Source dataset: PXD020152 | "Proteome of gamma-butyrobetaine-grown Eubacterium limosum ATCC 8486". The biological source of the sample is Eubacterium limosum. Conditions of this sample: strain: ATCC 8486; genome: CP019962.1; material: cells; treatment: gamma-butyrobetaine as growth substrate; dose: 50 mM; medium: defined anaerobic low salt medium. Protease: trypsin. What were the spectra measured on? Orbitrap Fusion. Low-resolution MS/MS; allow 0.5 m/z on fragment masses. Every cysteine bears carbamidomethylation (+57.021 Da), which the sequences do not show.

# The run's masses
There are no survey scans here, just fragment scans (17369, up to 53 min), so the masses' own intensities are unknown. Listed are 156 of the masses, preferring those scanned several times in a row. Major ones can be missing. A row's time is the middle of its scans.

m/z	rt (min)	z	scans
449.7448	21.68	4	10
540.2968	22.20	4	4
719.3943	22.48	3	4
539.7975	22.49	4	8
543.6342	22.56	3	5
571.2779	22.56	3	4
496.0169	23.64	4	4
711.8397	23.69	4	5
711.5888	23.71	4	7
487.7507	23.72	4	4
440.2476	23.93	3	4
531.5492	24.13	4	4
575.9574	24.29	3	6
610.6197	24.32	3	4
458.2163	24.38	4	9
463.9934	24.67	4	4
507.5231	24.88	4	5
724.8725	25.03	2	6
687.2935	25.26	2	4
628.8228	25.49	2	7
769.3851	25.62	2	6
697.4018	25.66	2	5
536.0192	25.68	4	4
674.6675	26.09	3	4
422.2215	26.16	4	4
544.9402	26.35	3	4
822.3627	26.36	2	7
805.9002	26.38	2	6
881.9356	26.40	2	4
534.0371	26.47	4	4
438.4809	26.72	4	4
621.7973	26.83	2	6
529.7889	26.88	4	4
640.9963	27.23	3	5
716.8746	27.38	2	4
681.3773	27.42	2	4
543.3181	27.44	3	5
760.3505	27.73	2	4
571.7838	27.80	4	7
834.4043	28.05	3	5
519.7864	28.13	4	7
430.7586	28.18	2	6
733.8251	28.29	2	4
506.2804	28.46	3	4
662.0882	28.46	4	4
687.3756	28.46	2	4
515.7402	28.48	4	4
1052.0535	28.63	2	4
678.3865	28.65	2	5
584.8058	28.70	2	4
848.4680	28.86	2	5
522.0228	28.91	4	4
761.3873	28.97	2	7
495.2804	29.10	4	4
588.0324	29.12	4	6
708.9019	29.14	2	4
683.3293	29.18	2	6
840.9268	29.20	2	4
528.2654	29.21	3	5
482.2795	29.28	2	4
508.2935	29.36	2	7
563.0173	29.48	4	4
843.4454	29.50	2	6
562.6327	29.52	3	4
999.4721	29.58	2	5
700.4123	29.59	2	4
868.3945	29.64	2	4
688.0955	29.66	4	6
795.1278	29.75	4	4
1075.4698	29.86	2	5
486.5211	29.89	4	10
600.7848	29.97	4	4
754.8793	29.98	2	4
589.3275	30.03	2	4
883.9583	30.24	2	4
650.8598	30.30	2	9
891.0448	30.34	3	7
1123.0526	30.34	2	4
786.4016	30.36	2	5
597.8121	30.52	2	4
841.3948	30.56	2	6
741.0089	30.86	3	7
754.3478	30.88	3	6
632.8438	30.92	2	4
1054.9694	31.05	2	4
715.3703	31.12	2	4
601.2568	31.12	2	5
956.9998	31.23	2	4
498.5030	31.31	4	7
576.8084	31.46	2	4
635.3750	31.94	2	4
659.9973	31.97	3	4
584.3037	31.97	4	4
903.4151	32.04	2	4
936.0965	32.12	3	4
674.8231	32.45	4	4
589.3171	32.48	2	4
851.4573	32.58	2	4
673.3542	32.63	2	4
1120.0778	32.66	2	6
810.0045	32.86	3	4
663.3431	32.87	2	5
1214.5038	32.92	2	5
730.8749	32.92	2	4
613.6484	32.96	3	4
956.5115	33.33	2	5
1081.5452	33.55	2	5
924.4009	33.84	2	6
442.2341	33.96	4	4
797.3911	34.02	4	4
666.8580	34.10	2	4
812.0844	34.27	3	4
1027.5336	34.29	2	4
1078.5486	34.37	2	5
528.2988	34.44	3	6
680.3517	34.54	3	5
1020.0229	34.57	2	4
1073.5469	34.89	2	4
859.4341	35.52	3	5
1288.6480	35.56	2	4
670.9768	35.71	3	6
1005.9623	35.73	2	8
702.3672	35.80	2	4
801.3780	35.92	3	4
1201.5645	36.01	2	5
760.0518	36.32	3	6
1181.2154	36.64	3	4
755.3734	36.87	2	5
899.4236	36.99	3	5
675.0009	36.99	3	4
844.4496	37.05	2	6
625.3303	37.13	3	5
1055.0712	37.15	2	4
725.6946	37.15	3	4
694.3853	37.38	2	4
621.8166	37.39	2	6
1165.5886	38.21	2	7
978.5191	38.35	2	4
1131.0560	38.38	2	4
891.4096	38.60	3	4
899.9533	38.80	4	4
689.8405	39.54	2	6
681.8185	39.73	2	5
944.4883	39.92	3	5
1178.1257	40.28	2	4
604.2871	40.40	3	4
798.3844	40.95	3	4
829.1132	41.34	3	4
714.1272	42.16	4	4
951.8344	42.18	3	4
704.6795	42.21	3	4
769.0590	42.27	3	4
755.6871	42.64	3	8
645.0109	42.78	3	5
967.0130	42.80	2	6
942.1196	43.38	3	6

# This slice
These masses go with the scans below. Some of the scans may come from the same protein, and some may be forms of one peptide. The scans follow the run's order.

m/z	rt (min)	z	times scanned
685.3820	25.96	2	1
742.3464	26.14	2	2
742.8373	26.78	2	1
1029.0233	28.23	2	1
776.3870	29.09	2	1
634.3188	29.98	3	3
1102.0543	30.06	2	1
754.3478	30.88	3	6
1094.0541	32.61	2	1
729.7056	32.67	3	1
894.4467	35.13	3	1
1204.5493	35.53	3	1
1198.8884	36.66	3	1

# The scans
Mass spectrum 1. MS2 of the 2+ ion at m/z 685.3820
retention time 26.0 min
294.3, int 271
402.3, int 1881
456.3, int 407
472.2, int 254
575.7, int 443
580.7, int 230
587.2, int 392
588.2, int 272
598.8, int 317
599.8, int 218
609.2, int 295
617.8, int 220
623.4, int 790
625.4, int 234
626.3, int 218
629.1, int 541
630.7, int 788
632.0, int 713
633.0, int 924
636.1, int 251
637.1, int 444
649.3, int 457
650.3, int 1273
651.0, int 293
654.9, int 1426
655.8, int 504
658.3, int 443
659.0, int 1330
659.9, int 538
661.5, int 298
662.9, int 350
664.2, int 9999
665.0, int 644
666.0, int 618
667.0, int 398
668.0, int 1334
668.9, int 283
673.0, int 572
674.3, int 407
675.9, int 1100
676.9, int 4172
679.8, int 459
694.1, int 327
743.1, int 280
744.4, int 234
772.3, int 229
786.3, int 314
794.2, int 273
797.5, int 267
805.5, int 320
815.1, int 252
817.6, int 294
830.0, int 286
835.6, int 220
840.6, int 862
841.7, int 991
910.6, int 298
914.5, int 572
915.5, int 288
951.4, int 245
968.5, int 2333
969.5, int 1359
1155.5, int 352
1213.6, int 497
Top hit: RAVEVALNDLNR
Confidence: 0.99
Source protein: Microcompartment protein PduB (pduB, A0A0U3E083)
What each peak is: b9 at 968.5; y3 at 402.3; b9 iso1 at 969.5; y8 at 914.5; y11 at 1213.6; b4 at 456.3; y8 iso1 at 915.5; y7-18 at 797.5; b9-17 at 951.4; y6 at 744.4; b8-18 at 835.6

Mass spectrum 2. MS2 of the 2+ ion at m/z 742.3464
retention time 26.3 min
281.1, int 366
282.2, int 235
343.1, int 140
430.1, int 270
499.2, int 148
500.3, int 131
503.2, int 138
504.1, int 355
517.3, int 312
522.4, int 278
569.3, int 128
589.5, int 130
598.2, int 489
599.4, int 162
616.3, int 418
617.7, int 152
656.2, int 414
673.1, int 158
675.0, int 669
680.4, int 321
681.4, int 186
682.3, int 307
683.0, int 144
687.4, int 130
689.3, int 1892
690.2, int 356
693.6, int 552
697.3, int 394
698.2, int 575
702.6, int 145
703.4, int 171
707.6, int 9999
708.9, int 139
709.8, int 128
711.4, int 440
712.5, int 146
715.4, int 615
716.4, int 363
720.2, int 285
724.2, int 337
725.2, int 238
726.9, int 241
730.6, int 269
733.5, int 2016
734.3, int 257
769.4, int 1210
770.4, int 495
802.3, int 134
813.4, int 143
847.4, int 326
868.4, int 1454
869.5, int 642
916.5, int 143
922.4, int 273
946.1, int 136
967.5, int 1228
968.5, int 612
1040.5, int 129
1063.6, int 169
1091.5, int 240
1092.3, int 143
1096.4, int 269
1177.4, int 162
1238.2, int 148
Top hit: ATNTEVVSCEFAR
Confidence: 0.99
Source protein: Microcompartment protein PduB (pduB, A0A0U3E083)
What each peak is: precursor-18^2 at 733.5; y7 at 868.4; y8 at 967.5; y6 at 769.4; y7 iso1 at 869.5; b7 at 715.4; y8 iso1 at 968.5; y6 iso1 at 770.4; b6-18 at 598.2; b6 at 616.3; y11^2 at 656.2; b7-18 at 697.3; b7 iso1 at 716.4; b5 at 517.3; y5 at 682.3; y4 at 522.4; b10 at 1091.5; b6-18 iso1 at 599.4

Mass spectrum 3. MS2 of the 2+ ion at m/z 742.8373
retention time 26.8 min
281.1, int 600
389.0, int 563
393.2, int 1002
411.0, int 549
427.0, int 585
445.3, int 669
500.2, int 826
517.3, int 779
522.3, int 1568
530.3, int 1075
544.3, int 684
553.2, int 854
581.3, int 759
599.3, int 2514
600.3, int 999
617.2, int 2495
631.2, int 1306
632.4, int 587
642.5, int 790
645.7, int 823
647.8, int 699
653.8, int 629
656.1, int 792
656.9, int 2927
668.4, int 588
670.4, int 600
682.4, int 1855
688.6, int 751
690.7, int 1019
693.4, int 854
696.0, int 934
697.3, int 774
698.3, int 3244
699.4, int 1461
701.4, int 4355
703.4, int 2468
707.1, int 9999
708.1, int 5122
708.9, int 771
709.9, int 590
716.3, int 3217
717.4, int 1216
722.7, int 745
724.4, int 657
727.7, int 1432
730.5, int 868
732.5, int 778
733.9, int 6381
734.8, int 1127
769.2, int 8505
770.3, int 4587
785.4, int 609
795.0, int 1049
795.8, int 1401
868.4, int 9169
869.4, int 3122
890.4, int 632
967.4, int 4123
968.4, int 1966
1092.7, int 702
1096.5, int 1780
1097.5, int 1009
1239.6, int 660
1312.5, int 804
Compared with scan 2, the neutral mass is about 0.98 Da heavier. Shared peaks include scan 2's y4, y5, y6, y7 and y8.
Top hit: ATN[Deamidated]TEVVSCEFAR
Confidence: 0.95
Source protein: Microcompartment protein PduB (pduB, A0A0U3E083)
What each peak is: y12^2 at 707.1; y7 at 868.4; y6 at 769.2; precursor-18^2 at 733.9; y6 iso1 at 770.3; y8 at 967.4; b7-18 or y12-18^2 at 698.3; b7 at 716.3; y7 iso1 at 869.4; y11^2 at 656.9; b6-18 or y10^2 at 599.3; b6 at 617.2; y8 iso1 at 968.4; y5 at 682.4; y9 at 1096.5; y4 at 522.3; b7 iso1 at 717.4; y9 iso1 at 1097.5; y3 at 393.2; b5-18 at 500.2; y11 at 1312.5; y11-18^2 at 647.8; b11 at 1239.6; b8-18 at 785.4

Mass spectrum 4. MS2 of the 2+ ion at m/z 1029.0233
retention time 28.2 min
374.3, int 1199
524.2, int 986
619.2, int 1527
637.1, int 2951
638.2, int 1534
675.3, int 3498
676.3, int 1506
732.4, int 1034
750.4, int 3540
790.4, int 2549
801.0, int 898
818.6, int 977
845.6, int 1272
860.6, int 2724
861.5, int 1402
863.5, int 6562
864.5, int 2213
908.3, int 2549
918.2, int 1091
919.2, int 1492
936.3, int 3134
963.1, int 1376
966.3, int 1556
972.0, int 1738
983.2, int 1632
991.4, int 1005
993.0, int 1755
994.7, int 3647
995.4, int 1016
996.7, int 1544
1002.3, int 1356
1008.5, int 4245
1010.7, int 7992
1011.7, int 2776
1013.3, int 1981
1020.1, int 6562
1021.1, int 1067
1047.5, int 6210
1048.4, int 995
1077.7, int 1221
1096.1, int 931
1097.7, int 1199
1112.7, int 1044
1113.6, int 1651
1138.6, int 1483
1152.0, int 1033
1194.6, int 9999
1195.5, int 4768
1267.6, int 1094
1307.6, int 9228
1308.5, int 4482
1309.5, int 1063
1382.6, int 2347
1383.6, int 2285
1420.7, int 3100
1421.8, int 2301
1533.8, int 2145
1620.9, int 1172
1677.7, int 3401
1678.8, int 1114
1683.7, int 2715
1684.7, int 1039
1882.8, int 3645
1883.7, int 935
Top hit: GGAGHGSLIIFGAEDVSDAKR
Confidence: 0.99
Source protein: Microcompartment protein PduB (pduB, A0A0U3E083)
What each peak is: y11 at 1194.6; y12 at 1307.6; b11 at 1010.7; b10 at 863.5; precursor-18^2 at 1020.1; y10 at 1047.5; y11 iso1 at 1195.5; y12 iso1 at 1308.5; b20 at 1882.8; b9 at 750.4; y6 at 675.3; y16 at 1677.7; y18^2 at 936.3; y13 at 1420.7; b8 at 637.1; b11 iso1 at 1011.7; b18 at 1683.7; y7 at 790.4; y17^2 at 908.3; b15 at 1382.6; y13 iso1 at 1421.8; b15 iso1 at 1383.6; b10 iso1 at 864.5; y14 at 1533.8; y19^2 at 972.0; b8 iso1 at 638.2; b8-18 at 619.2; y6 iso1 at 676.3; y8 at 919.2; b13 at 1138.6; y19-18^2 at 963.1; y3 at 374.3; y15 at 1620.9; y16 iso1 at 1678.8; b14 at 1267.6; b18 iso1 at 1684.7; b9-18 at 732.4; y10 iso1 at 1048.4; b7 at 524.2; b20 iso1 at 1883.7

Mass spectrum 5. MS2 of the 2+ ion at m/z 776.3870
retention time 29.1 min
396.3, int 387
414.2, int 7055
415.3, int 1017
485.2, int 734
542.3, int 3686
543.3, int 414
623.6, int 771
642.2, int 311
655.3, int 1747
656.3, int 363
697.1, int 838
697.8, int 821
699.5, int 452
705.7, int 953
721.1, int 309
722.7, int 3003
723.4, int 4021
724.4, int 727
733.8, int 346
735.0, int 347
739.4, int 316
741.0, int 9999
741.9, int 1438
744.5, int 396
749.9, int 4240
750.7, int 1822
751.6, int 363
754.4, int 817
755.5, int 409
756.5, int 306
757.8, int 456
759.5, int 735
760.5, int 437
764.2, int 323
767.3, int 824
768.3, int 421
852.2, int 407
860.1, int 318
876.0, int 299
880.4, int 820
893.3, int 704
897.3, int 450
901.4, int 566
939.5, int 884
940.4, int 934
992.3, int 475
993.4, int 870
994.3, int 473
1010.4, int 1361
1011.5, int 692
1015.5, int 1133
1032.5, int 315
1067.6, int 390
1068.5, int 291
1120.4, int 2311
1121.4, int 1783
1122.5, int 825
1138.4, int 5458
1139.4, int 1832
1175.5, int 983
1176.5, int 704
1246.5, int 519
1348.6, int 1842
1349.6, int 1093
Top hit: ASFACNM[Oxidation]VLGAPIGK
Confidence: 0.99
Source protein: Microcompartment protein PduB (pduB, A0A0U3E083)
What each peak is: y14^2 at 741.0; y4 at 414.2; b11 at 1138.4; y6 at 542.3; b11-18 at 1120.4; b13 at 1348.6; b11 iso1 at 1139.4; y7 at 655.3; b9 at 1010.4; y10 at 1015.5; b13 iso1 at 1349.6; y4 iso1 at 415.3; y11 at 1175.5; b9-17 at 993.4; precursor-18^2 at 767.3; y8 at 754.4; y5 at 485.2; y11 iso1 at 1176.5; b9 iso1 at 1011.5; y9 at 901.4; y12 at 1246.5; b9-18 at 992.3; b9-17 iso1 at 994.3; b8 at 897.3; y6 iso1 at 543.3; y8 iso1 at 755.5; y4-18 at 396.3; y7 iso1 at 656.3

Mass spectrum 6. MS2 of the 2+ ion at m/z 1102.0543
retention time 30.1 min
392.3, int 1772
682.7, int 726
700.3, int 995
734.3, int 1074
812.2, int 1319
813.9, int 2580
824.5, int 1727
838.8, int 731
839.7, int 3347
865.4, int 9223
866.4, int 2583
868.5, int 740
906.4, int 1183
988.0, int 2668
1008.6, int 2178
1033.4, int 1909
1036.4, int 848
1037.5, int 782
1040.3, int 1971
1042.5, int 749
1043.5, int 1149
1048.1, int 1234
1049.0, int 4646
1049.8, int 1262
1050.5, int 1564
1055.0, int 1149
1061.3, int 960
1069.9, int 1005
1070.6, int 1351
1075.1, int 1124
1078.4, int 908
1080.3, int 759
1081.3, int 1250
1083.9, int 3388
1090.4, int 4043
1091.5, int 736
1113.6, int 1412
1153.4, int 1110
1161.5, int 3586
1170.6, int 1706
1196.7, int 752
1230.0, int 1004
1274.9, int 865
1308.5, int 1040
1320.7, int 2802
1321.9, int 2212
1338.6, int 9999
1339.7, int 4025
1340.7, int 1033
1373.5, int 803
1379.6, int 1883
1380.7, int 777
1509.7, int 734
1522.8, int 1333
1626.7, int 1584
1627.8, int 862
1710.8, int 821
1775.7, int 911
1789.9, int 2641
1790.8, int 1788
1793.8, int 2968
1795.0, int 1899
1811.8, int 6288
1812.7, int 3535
Top hit: EVGKPALEAM[Oxidation]AGPAPSSTTPYI
Confidence: 0.99
Source protein: Microcompartment protein PduB (pduB, A0A0U3E083)
What each peak is: b14 at 1338.6; y8 at 865.4; b19 at 1811.8; y11 at 1090.4; b14 iso1 at 1339.7; y12 at 1161.5; b19 iso1 at 1812.7; b19-18 at 1793.8; b14-18 at 1320.7; y20^2 at 988.0; y18 at 1789.9; y8 iso1 at 866.4; b14-18 iso1 at 1321.9; y10 at 1033.4; b19-18 iso1 at 1795.0; y14 at 1379.6; y18 iso1 at 1790.8; y3 at 392.3; b8 at 824.5; b12 at 1170.6; b11 at 1113.6; b16 at 1522.8; b19^2 at 906.4; b12-17 at 1153.4; y13 at 1308.5; b21^2 at 1036.4; b18 at 1710.8; y14 iso1 at 1380.7; b10 at 1042.5; y11 iso1 at 1091.5

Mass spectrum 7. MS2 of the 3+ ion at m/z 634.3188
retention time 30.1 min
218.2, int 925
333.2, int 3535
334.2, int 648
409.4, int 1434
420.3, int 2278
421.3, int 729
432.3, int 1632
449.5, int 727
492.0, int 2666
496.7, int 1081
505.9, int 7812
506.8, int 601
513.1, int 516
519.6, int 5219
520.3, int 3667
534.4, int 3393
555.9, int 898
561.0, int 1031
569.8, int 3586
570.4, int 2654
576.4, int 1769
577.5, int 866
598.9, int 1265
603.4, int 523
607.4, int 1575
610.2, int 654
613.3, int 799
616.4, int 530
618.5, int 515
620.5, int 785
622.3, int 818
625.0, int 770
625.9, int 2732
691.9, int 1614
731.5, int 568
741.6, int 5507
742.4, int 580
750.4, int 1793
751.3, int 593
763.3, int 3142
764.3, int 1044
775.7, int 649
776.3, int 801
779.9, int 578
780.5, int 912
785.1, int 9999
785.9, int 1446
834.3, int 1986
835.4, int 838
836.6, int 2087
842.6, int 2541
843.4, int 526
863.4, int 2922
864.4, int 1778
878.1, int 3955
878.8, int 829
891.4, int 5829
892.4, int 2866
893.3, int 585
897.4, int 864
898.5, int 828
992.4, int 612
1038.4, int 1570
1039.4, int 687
Compared with scan 4, this peptide measures about 156.10 Da lighter. The peaks in common include that scan's b9 and b10. Moved by the same mass: scan 4's y3 to 218.2 (y2 here), y8 to 763.3 (y7 here), y10 to 891.4 (y9 here), y11 to 1038.4 (y10 here).
Top hit: GGAGHGSLIIFGAEDVSDAK
Confidence: 0.99
Source protein: Microcompartment protein PduB (pduB, A0A0U3E083)
What each peak is: b17^2 at 785.1; b11^2 at 505.9; y9 at 891.4; b16^2 at 741.6; y10^2 at 519.6; b19^2 at 878.1; b13^2 at 569.8; y3 at 333.2; b12^2 at 534.4; y7 at 763.3; b10 at 863.4; y9 iso1 at 892.4; b18^2 at 842.6; y4 at 420.3; y8 at 834.3; b9 at 750.4; b10 iso1 at 864.4; y11^2 at 576.4; b10^2 at 432.3; b15^2 at 691.9; y10 at 1038.4; b11-18^2 at 496.7; y7 iso1 at 764.3; b13-18^2 at 561.0; y2 at 218.2; y8 iso1 at 835.4; y4 iso1 at 421.3; y10 iso1 at 1039.4; b11-18 at 992.4; b9 iso1 at 751.3

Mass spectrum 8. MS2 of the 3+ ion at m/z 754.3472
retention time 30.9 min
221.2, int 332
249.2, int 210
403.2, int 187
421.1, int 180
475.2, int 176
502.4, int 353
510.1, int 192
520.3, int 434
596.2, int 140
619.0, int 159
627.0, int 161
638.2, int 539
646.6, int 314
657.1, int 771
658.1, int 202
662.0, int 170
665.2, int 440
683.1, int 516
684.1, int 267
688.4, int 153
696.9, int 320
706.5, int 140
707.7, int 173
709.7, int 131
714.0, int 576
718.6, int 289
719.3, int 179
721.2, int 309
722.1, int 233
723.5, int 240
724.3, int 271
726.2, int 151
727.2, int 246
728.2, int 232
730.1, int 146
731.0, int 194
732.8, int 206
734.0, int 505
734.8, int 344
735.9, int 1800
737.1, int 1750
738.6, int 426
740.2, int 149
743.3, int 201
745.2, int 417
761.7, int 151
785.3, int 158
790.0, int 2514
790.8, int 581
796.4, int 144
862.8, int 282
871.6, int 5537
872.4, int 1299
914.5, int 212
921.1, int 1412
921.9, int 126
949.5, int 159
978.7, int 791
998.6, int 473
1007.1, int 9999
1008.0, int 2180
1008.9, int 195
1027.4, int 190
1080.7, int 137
Top hit: TFGDVYGNDAGHLEFQYTAR
Confidence: 0.99
Source protein: Microcompartment protein PduB (pduB, A0A0U3E083)
What each peak is: y18^2 at 1007.1; y15^2 at 871.6; y14^2 at 790.0; y16^2 at 921.1; y17^2 at 978.7; y5 at 638.2; b6 at 683.1; b5 at 520.3; a2 at 221.2; b6 iso1 at 684.1; y7 at 914.5; b2 at 249.2

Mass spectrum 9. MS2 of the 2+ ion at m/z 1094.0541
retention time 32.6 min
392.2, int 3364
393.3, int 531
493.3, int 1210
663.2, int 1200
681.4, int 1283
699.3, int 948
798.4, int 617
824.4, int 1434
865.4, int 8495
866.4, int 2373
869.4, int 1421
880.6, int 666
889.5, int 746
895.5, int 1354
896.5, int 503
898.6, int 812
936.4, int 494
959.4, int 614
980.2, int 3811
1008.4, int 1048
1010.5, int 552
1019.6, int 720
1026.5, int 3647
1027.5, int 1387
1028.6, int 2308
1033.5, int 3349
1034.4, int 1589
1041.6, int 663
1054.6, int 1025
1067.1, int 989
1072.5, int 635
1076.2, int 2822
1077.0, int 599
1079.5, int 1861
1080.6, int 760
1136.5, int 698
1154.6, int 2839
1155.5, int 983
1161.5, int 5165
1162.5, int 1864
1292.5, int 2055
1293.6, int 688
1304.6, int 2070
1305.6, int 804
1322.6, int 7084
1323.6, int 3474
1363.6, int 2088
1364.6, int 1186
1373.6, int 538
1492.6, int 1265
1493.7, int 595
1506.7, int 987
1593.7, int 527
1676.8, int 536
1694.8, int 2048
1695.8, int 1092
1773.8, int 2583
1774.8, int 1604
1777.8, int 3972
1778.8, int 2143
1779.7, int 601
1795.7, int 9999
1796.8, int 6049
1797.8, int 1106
Compared with scan 6, the neutral mass is about 16.00 Da lighter. The peaks in common include that scan's b8, y3, y8, y10 and y12. Shifted by that mass: scan 6's b10 to 1026.5, b12 to 1154.6, b14 to 1322.6, b16 to 1506.7, b18 to 1694.8.
Top hit: EVGKPALEAMAGPAPSSTTPYI
Confidence: 0.99
Source protein: Microcompartment protein PduB (pduB, A0A0U3E083)
What each peak is: b19 at 1795.7; y8 at 865.4; b14 at 1322.6; b19 iso1 at 1796.8; y12 at 1161.5; b19-18 at 1777.8; y20^2 at 980.2; b10 at 1026.5; b14 iso1 at 1323.6; y3 at 392.2; y10 at 1033.5; b12 at 1154.6; y18 at 1773.8; y8 iso1 at 866.4; b21^2 at 1028.6; y14 at 1363.6; b14-18 at 1304.6; y13 at 1292.5; b18 at 1694.8; y12 iso1 at 1162.5; b11-18 at 1079.5; y18 iso1 at 1774.8; y10 iso1 at 1034.4; b8 at 824.4; b10 iso1 at 1027.5; b9 at 895.5; y6 at 681.4; y15 at 1492.6; y4 or b5-18 at 493.3; y6-18 at 663.2; y14 iso1 at 1364.6; b18 iso1 at 1695.8; b10-18 at 1008.4; b16 at 1506.7; b12 iso1 at 1155.5; b19^2 at 898.6; b14-18 iso1 at 1305.6; b12-18 at 1136.5; y13 iso1 at 1293.6; y11-18 at 1072.5; y15 iso1 at 1493.7; y3 iso1 at 393.3; b17 at 1593.7; b9 iso1 at 896.5; y9 at 936.4

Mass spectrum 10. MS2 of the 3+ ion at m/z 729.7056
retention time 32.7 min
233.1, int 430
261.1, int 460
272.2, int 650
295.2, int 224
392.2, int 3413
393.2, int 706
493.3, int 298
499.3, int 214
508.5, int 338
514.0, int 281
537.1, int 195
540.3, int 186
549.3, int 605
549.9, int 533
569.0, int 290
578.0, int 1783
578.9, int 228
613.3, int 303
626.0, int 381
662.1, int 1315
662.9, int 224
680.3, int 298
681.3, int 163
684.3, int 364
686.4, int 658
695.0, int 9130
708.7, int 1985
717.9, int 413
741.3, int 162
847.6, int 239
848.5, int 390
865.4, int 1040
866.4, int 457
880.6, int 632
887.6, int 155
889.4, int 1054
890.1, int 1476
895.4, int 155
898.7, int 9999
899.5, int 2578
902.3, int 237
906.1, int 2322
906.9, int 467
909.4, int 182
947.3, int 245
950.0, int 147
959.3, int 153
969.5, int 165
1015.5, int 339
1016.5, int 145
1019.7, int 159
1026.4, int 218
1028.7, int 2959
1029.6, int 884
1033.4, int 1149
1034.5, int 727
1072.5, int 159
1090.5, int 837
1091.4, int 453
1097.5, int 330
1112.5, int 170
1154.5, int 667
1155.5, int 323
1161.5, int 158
Same neutral mass as scan 9, at another charge and at about the same time. The peaks in common include scan 9's b10, b12, b19^2, b21^2, y3, y8, y10 and y12.
Top hit: EVGKPALEAMAGPAPSSTTPYI
Confidence: 0.99
Source protein: Microcompartment protein PduB (pduB, A0A0U3E083)
What each peak is: b19^2 at 898.7; y3 at 392.2; b21^2 at 1028.7; b12^2 at 578.0; b14^2 at 662.1; y10 at 1033.4; b19-18^2 at 889.4; y8 at 865.4; y11 at 1090.5; y10 iso1 at 1034.5; y3 iso1 at 393.2; b12 at 1154.5; b11^2 at 549.3; y8 iso1 at 866.4; y11 iso1 at 1091.4; y10-18 at 1015.5; b11 at 1097.5; b12 iso1 at 1155.5; y2 at 295.2; b10 at 1026.4; y12 at 1161.5; b9 at 895.4; y10-18 iso1 at 1016.5

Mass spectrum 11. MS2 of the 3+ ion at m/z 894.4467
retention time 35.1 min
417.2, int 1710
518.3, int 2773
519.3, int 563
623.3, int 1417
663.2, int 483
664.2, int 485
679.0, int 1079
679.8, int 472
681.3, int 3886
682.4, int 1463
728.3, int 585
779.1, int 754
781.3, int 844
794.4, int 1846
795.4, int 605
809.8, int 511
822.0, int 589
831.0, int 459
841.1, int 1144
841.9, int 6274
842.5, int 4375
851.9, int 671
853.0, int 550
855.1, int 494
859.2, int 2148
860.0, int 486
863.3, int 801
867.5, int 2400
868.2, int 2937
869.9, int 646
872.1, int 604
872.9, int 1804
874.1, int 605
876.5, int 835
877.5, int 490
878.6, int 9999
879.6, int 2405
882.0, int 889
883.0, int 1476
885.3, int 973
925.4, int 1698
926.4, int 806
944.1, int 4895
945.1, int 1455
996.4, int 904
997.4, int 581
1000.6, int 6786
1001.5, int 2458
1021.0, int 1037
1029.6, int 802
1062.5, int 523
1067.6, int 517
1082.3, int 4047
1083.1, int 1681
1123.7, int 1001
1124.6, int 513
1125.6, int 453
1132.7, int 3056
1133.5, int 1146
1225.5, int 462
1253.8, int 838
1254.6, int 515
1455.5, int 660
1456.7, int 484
Top hit: not identified

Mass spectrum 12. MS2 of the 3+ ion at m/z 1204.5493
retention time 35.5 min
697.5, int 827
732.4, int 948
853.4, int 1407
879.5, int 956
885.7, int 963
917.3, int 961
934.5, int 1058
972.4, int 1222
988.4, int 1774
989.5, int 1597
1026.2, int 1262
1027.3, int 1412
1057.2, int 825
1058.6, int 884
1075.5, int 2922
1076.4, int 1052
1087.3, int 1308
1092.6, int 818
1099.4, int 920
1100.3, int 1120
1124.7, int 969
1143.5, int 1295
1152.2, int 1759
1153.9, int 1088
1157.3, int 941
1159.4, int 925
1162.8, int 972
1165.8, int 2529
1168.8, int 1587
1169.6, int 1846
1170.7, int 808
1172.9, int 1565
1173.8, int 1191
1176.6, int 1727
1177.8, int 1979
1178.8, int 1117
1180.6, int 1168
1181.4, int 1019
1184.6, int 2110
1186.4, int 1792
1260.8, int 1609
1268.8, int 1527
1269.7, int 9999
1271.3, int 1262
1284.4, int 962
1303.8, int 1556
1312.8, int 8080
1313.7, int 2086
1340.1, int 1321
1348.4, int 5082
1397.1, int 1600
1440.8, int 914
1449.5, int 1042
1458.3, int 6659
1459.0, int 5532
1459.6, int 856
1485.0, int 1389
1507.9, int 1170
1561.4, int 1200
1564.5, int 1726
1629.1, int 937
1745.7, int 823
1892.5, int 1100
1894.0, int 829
Top hit: AANVELVGYASPDN[Deamidated]GGTQYSNESM[Oxidation]IFFSGDAGAVR
Confidence: 0.75
Competing matches: AANVELVGYASPDNGGTQYSN[Deamidated]ESM[Oxidation]IFFSGDAGAVR - 0.10
Source protein: Microcompartment protein PduB (pduB, A0A0U3E083)
What each peak is under the best match: y25^2 at 1312.8; y28^2 at 1458.3; y26^2 at 1348.4; b11 at 1075.5; b10 at 988.4; y30^2 at 1564.5; b30-18^2 at 1561.4; y29^2 at 1507.9; b11 iso1 at 1076.4; b9 at 917.3; y9 at 879.5; y8 at 732.4; y31^2 at 1629.1; b27^2 at 1440.8; b15 at 1459.6; b7 at 697.5; b18 at 1745.7

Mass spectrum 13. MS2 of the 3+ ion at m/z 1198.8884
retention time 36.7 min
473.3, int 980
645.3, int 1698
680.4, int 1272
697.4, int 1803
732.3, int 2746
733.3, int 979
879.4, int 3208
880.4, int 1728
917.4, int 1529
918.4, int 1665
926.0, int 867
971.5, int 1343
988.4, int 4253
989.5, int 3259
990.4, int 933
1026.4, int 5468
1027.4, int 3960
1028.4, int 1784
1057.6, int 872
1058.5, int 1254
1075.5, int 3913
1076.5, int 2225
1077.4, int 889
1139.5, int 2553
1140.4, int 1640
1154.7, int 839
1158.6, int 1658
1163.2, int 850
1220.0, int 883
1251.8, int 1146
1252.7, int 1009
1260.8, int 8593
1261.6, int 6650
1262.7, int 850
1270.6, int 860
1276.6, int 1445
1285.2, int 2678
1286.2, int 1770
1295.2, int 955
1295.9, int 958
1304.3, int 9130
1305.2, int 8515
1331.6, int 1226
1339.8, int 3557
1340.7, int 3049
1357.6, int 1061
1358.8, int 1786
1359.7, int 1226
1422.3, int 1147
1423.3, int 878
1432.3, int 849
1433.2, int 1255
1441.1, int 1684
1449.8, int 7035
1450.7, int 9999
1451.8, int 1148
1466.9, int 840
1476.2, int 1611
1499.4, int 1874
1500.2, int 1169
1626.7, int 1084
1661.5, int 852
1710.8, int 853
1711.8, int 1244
Top hit: AANVELVGYASPDNGGTQYSNESMIFFSGDAGAVR
Confidence: 0.90
Source protein: Microcompartment protein PduB (pduB, A0A0U3E083)
What each peak is: y25^2 at 1304.3; y24^2 at 1260.8; y28^2 at 1449.8; y10 at 1026.4; b10 at 988.4; y10 iso1 at 1027.4; b11 at 1075.5; y26^2 at 1339.8; b10 iso1 at 989.5; y9 at 879.4; y8 at 732.3; b25^2 at 1285.2; y11 at 1139.5; b11 iso1 at 1076.5; y29^2 at 1499.4; b7 at 697.4; b26^2 at 1358.8; y9 iso1 at 880.4; y7 at 645.3; y11 iso1 at 1140.4; b9 at 917.4; b10-17 at 971.5; b7-17 at 680.4; b11-17 at 1058.5; y13 at 1357.6; y5 at 473.3; y8 iso1 at 733.3; y25-18^2 at 1295.2; b11-18 at 1057.6; y17^2 at 926.0; y12 at 1270.6; b34^2 at 1710.8; b23^2 at 1163.2; b27^2 at 1432.3; y22^2 at 1154.7

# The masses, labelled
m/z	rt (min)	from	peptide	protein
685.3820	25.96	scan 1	RAVEVALNDLNR	pduB
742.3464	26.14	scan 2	ATNTEVVSCEFAR	pduB
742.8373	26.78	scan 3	ATN[Deamidated]TEVVSCEFAR	pduB
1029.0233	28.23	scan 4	GGAGHGSLIIFGAEDVSDAKR	pduB
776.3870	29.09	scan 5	ASFACNM[Oxidation]VLGAPIGK	pduB
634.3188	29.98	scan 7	GGAGHGSLIIFGAEDVSDAK	pduB
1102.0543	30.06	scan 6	EVGKPALEAM[Oxidation]AGPAPSSTTPYI	pduB
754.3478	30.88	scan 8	TFGDVYGNDAGHLEFQYTAR	pduB
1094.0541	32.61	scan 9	EVGKPALEAMAGPAPSSTTPYI	pduB
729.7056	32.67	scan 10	EVGKPALEAMAGPAPSSTTPYI	pduB
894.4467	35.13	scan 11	not assigned	-
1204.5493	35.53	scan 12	AANVELVGYASPDN[Deamidated]GGTQYSNESM[Oxidation]IFFSGDAGAVR (site uncertain)	pduB
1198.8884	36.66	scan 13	AANVELVGYASPDNGGTQYSNESMIFFSGDAGAVR	pduB

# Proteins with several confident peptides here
- Scans 1, 2, 3, 4, 5, 6, 7, 8, 9, 10, 12 and 13: 8 peptides of Microcompartment protein PduB (pduB, A0A0U3E083). These scans cover residues 93-105, 109-175, 198-232 and 240-261 of its 261 residues.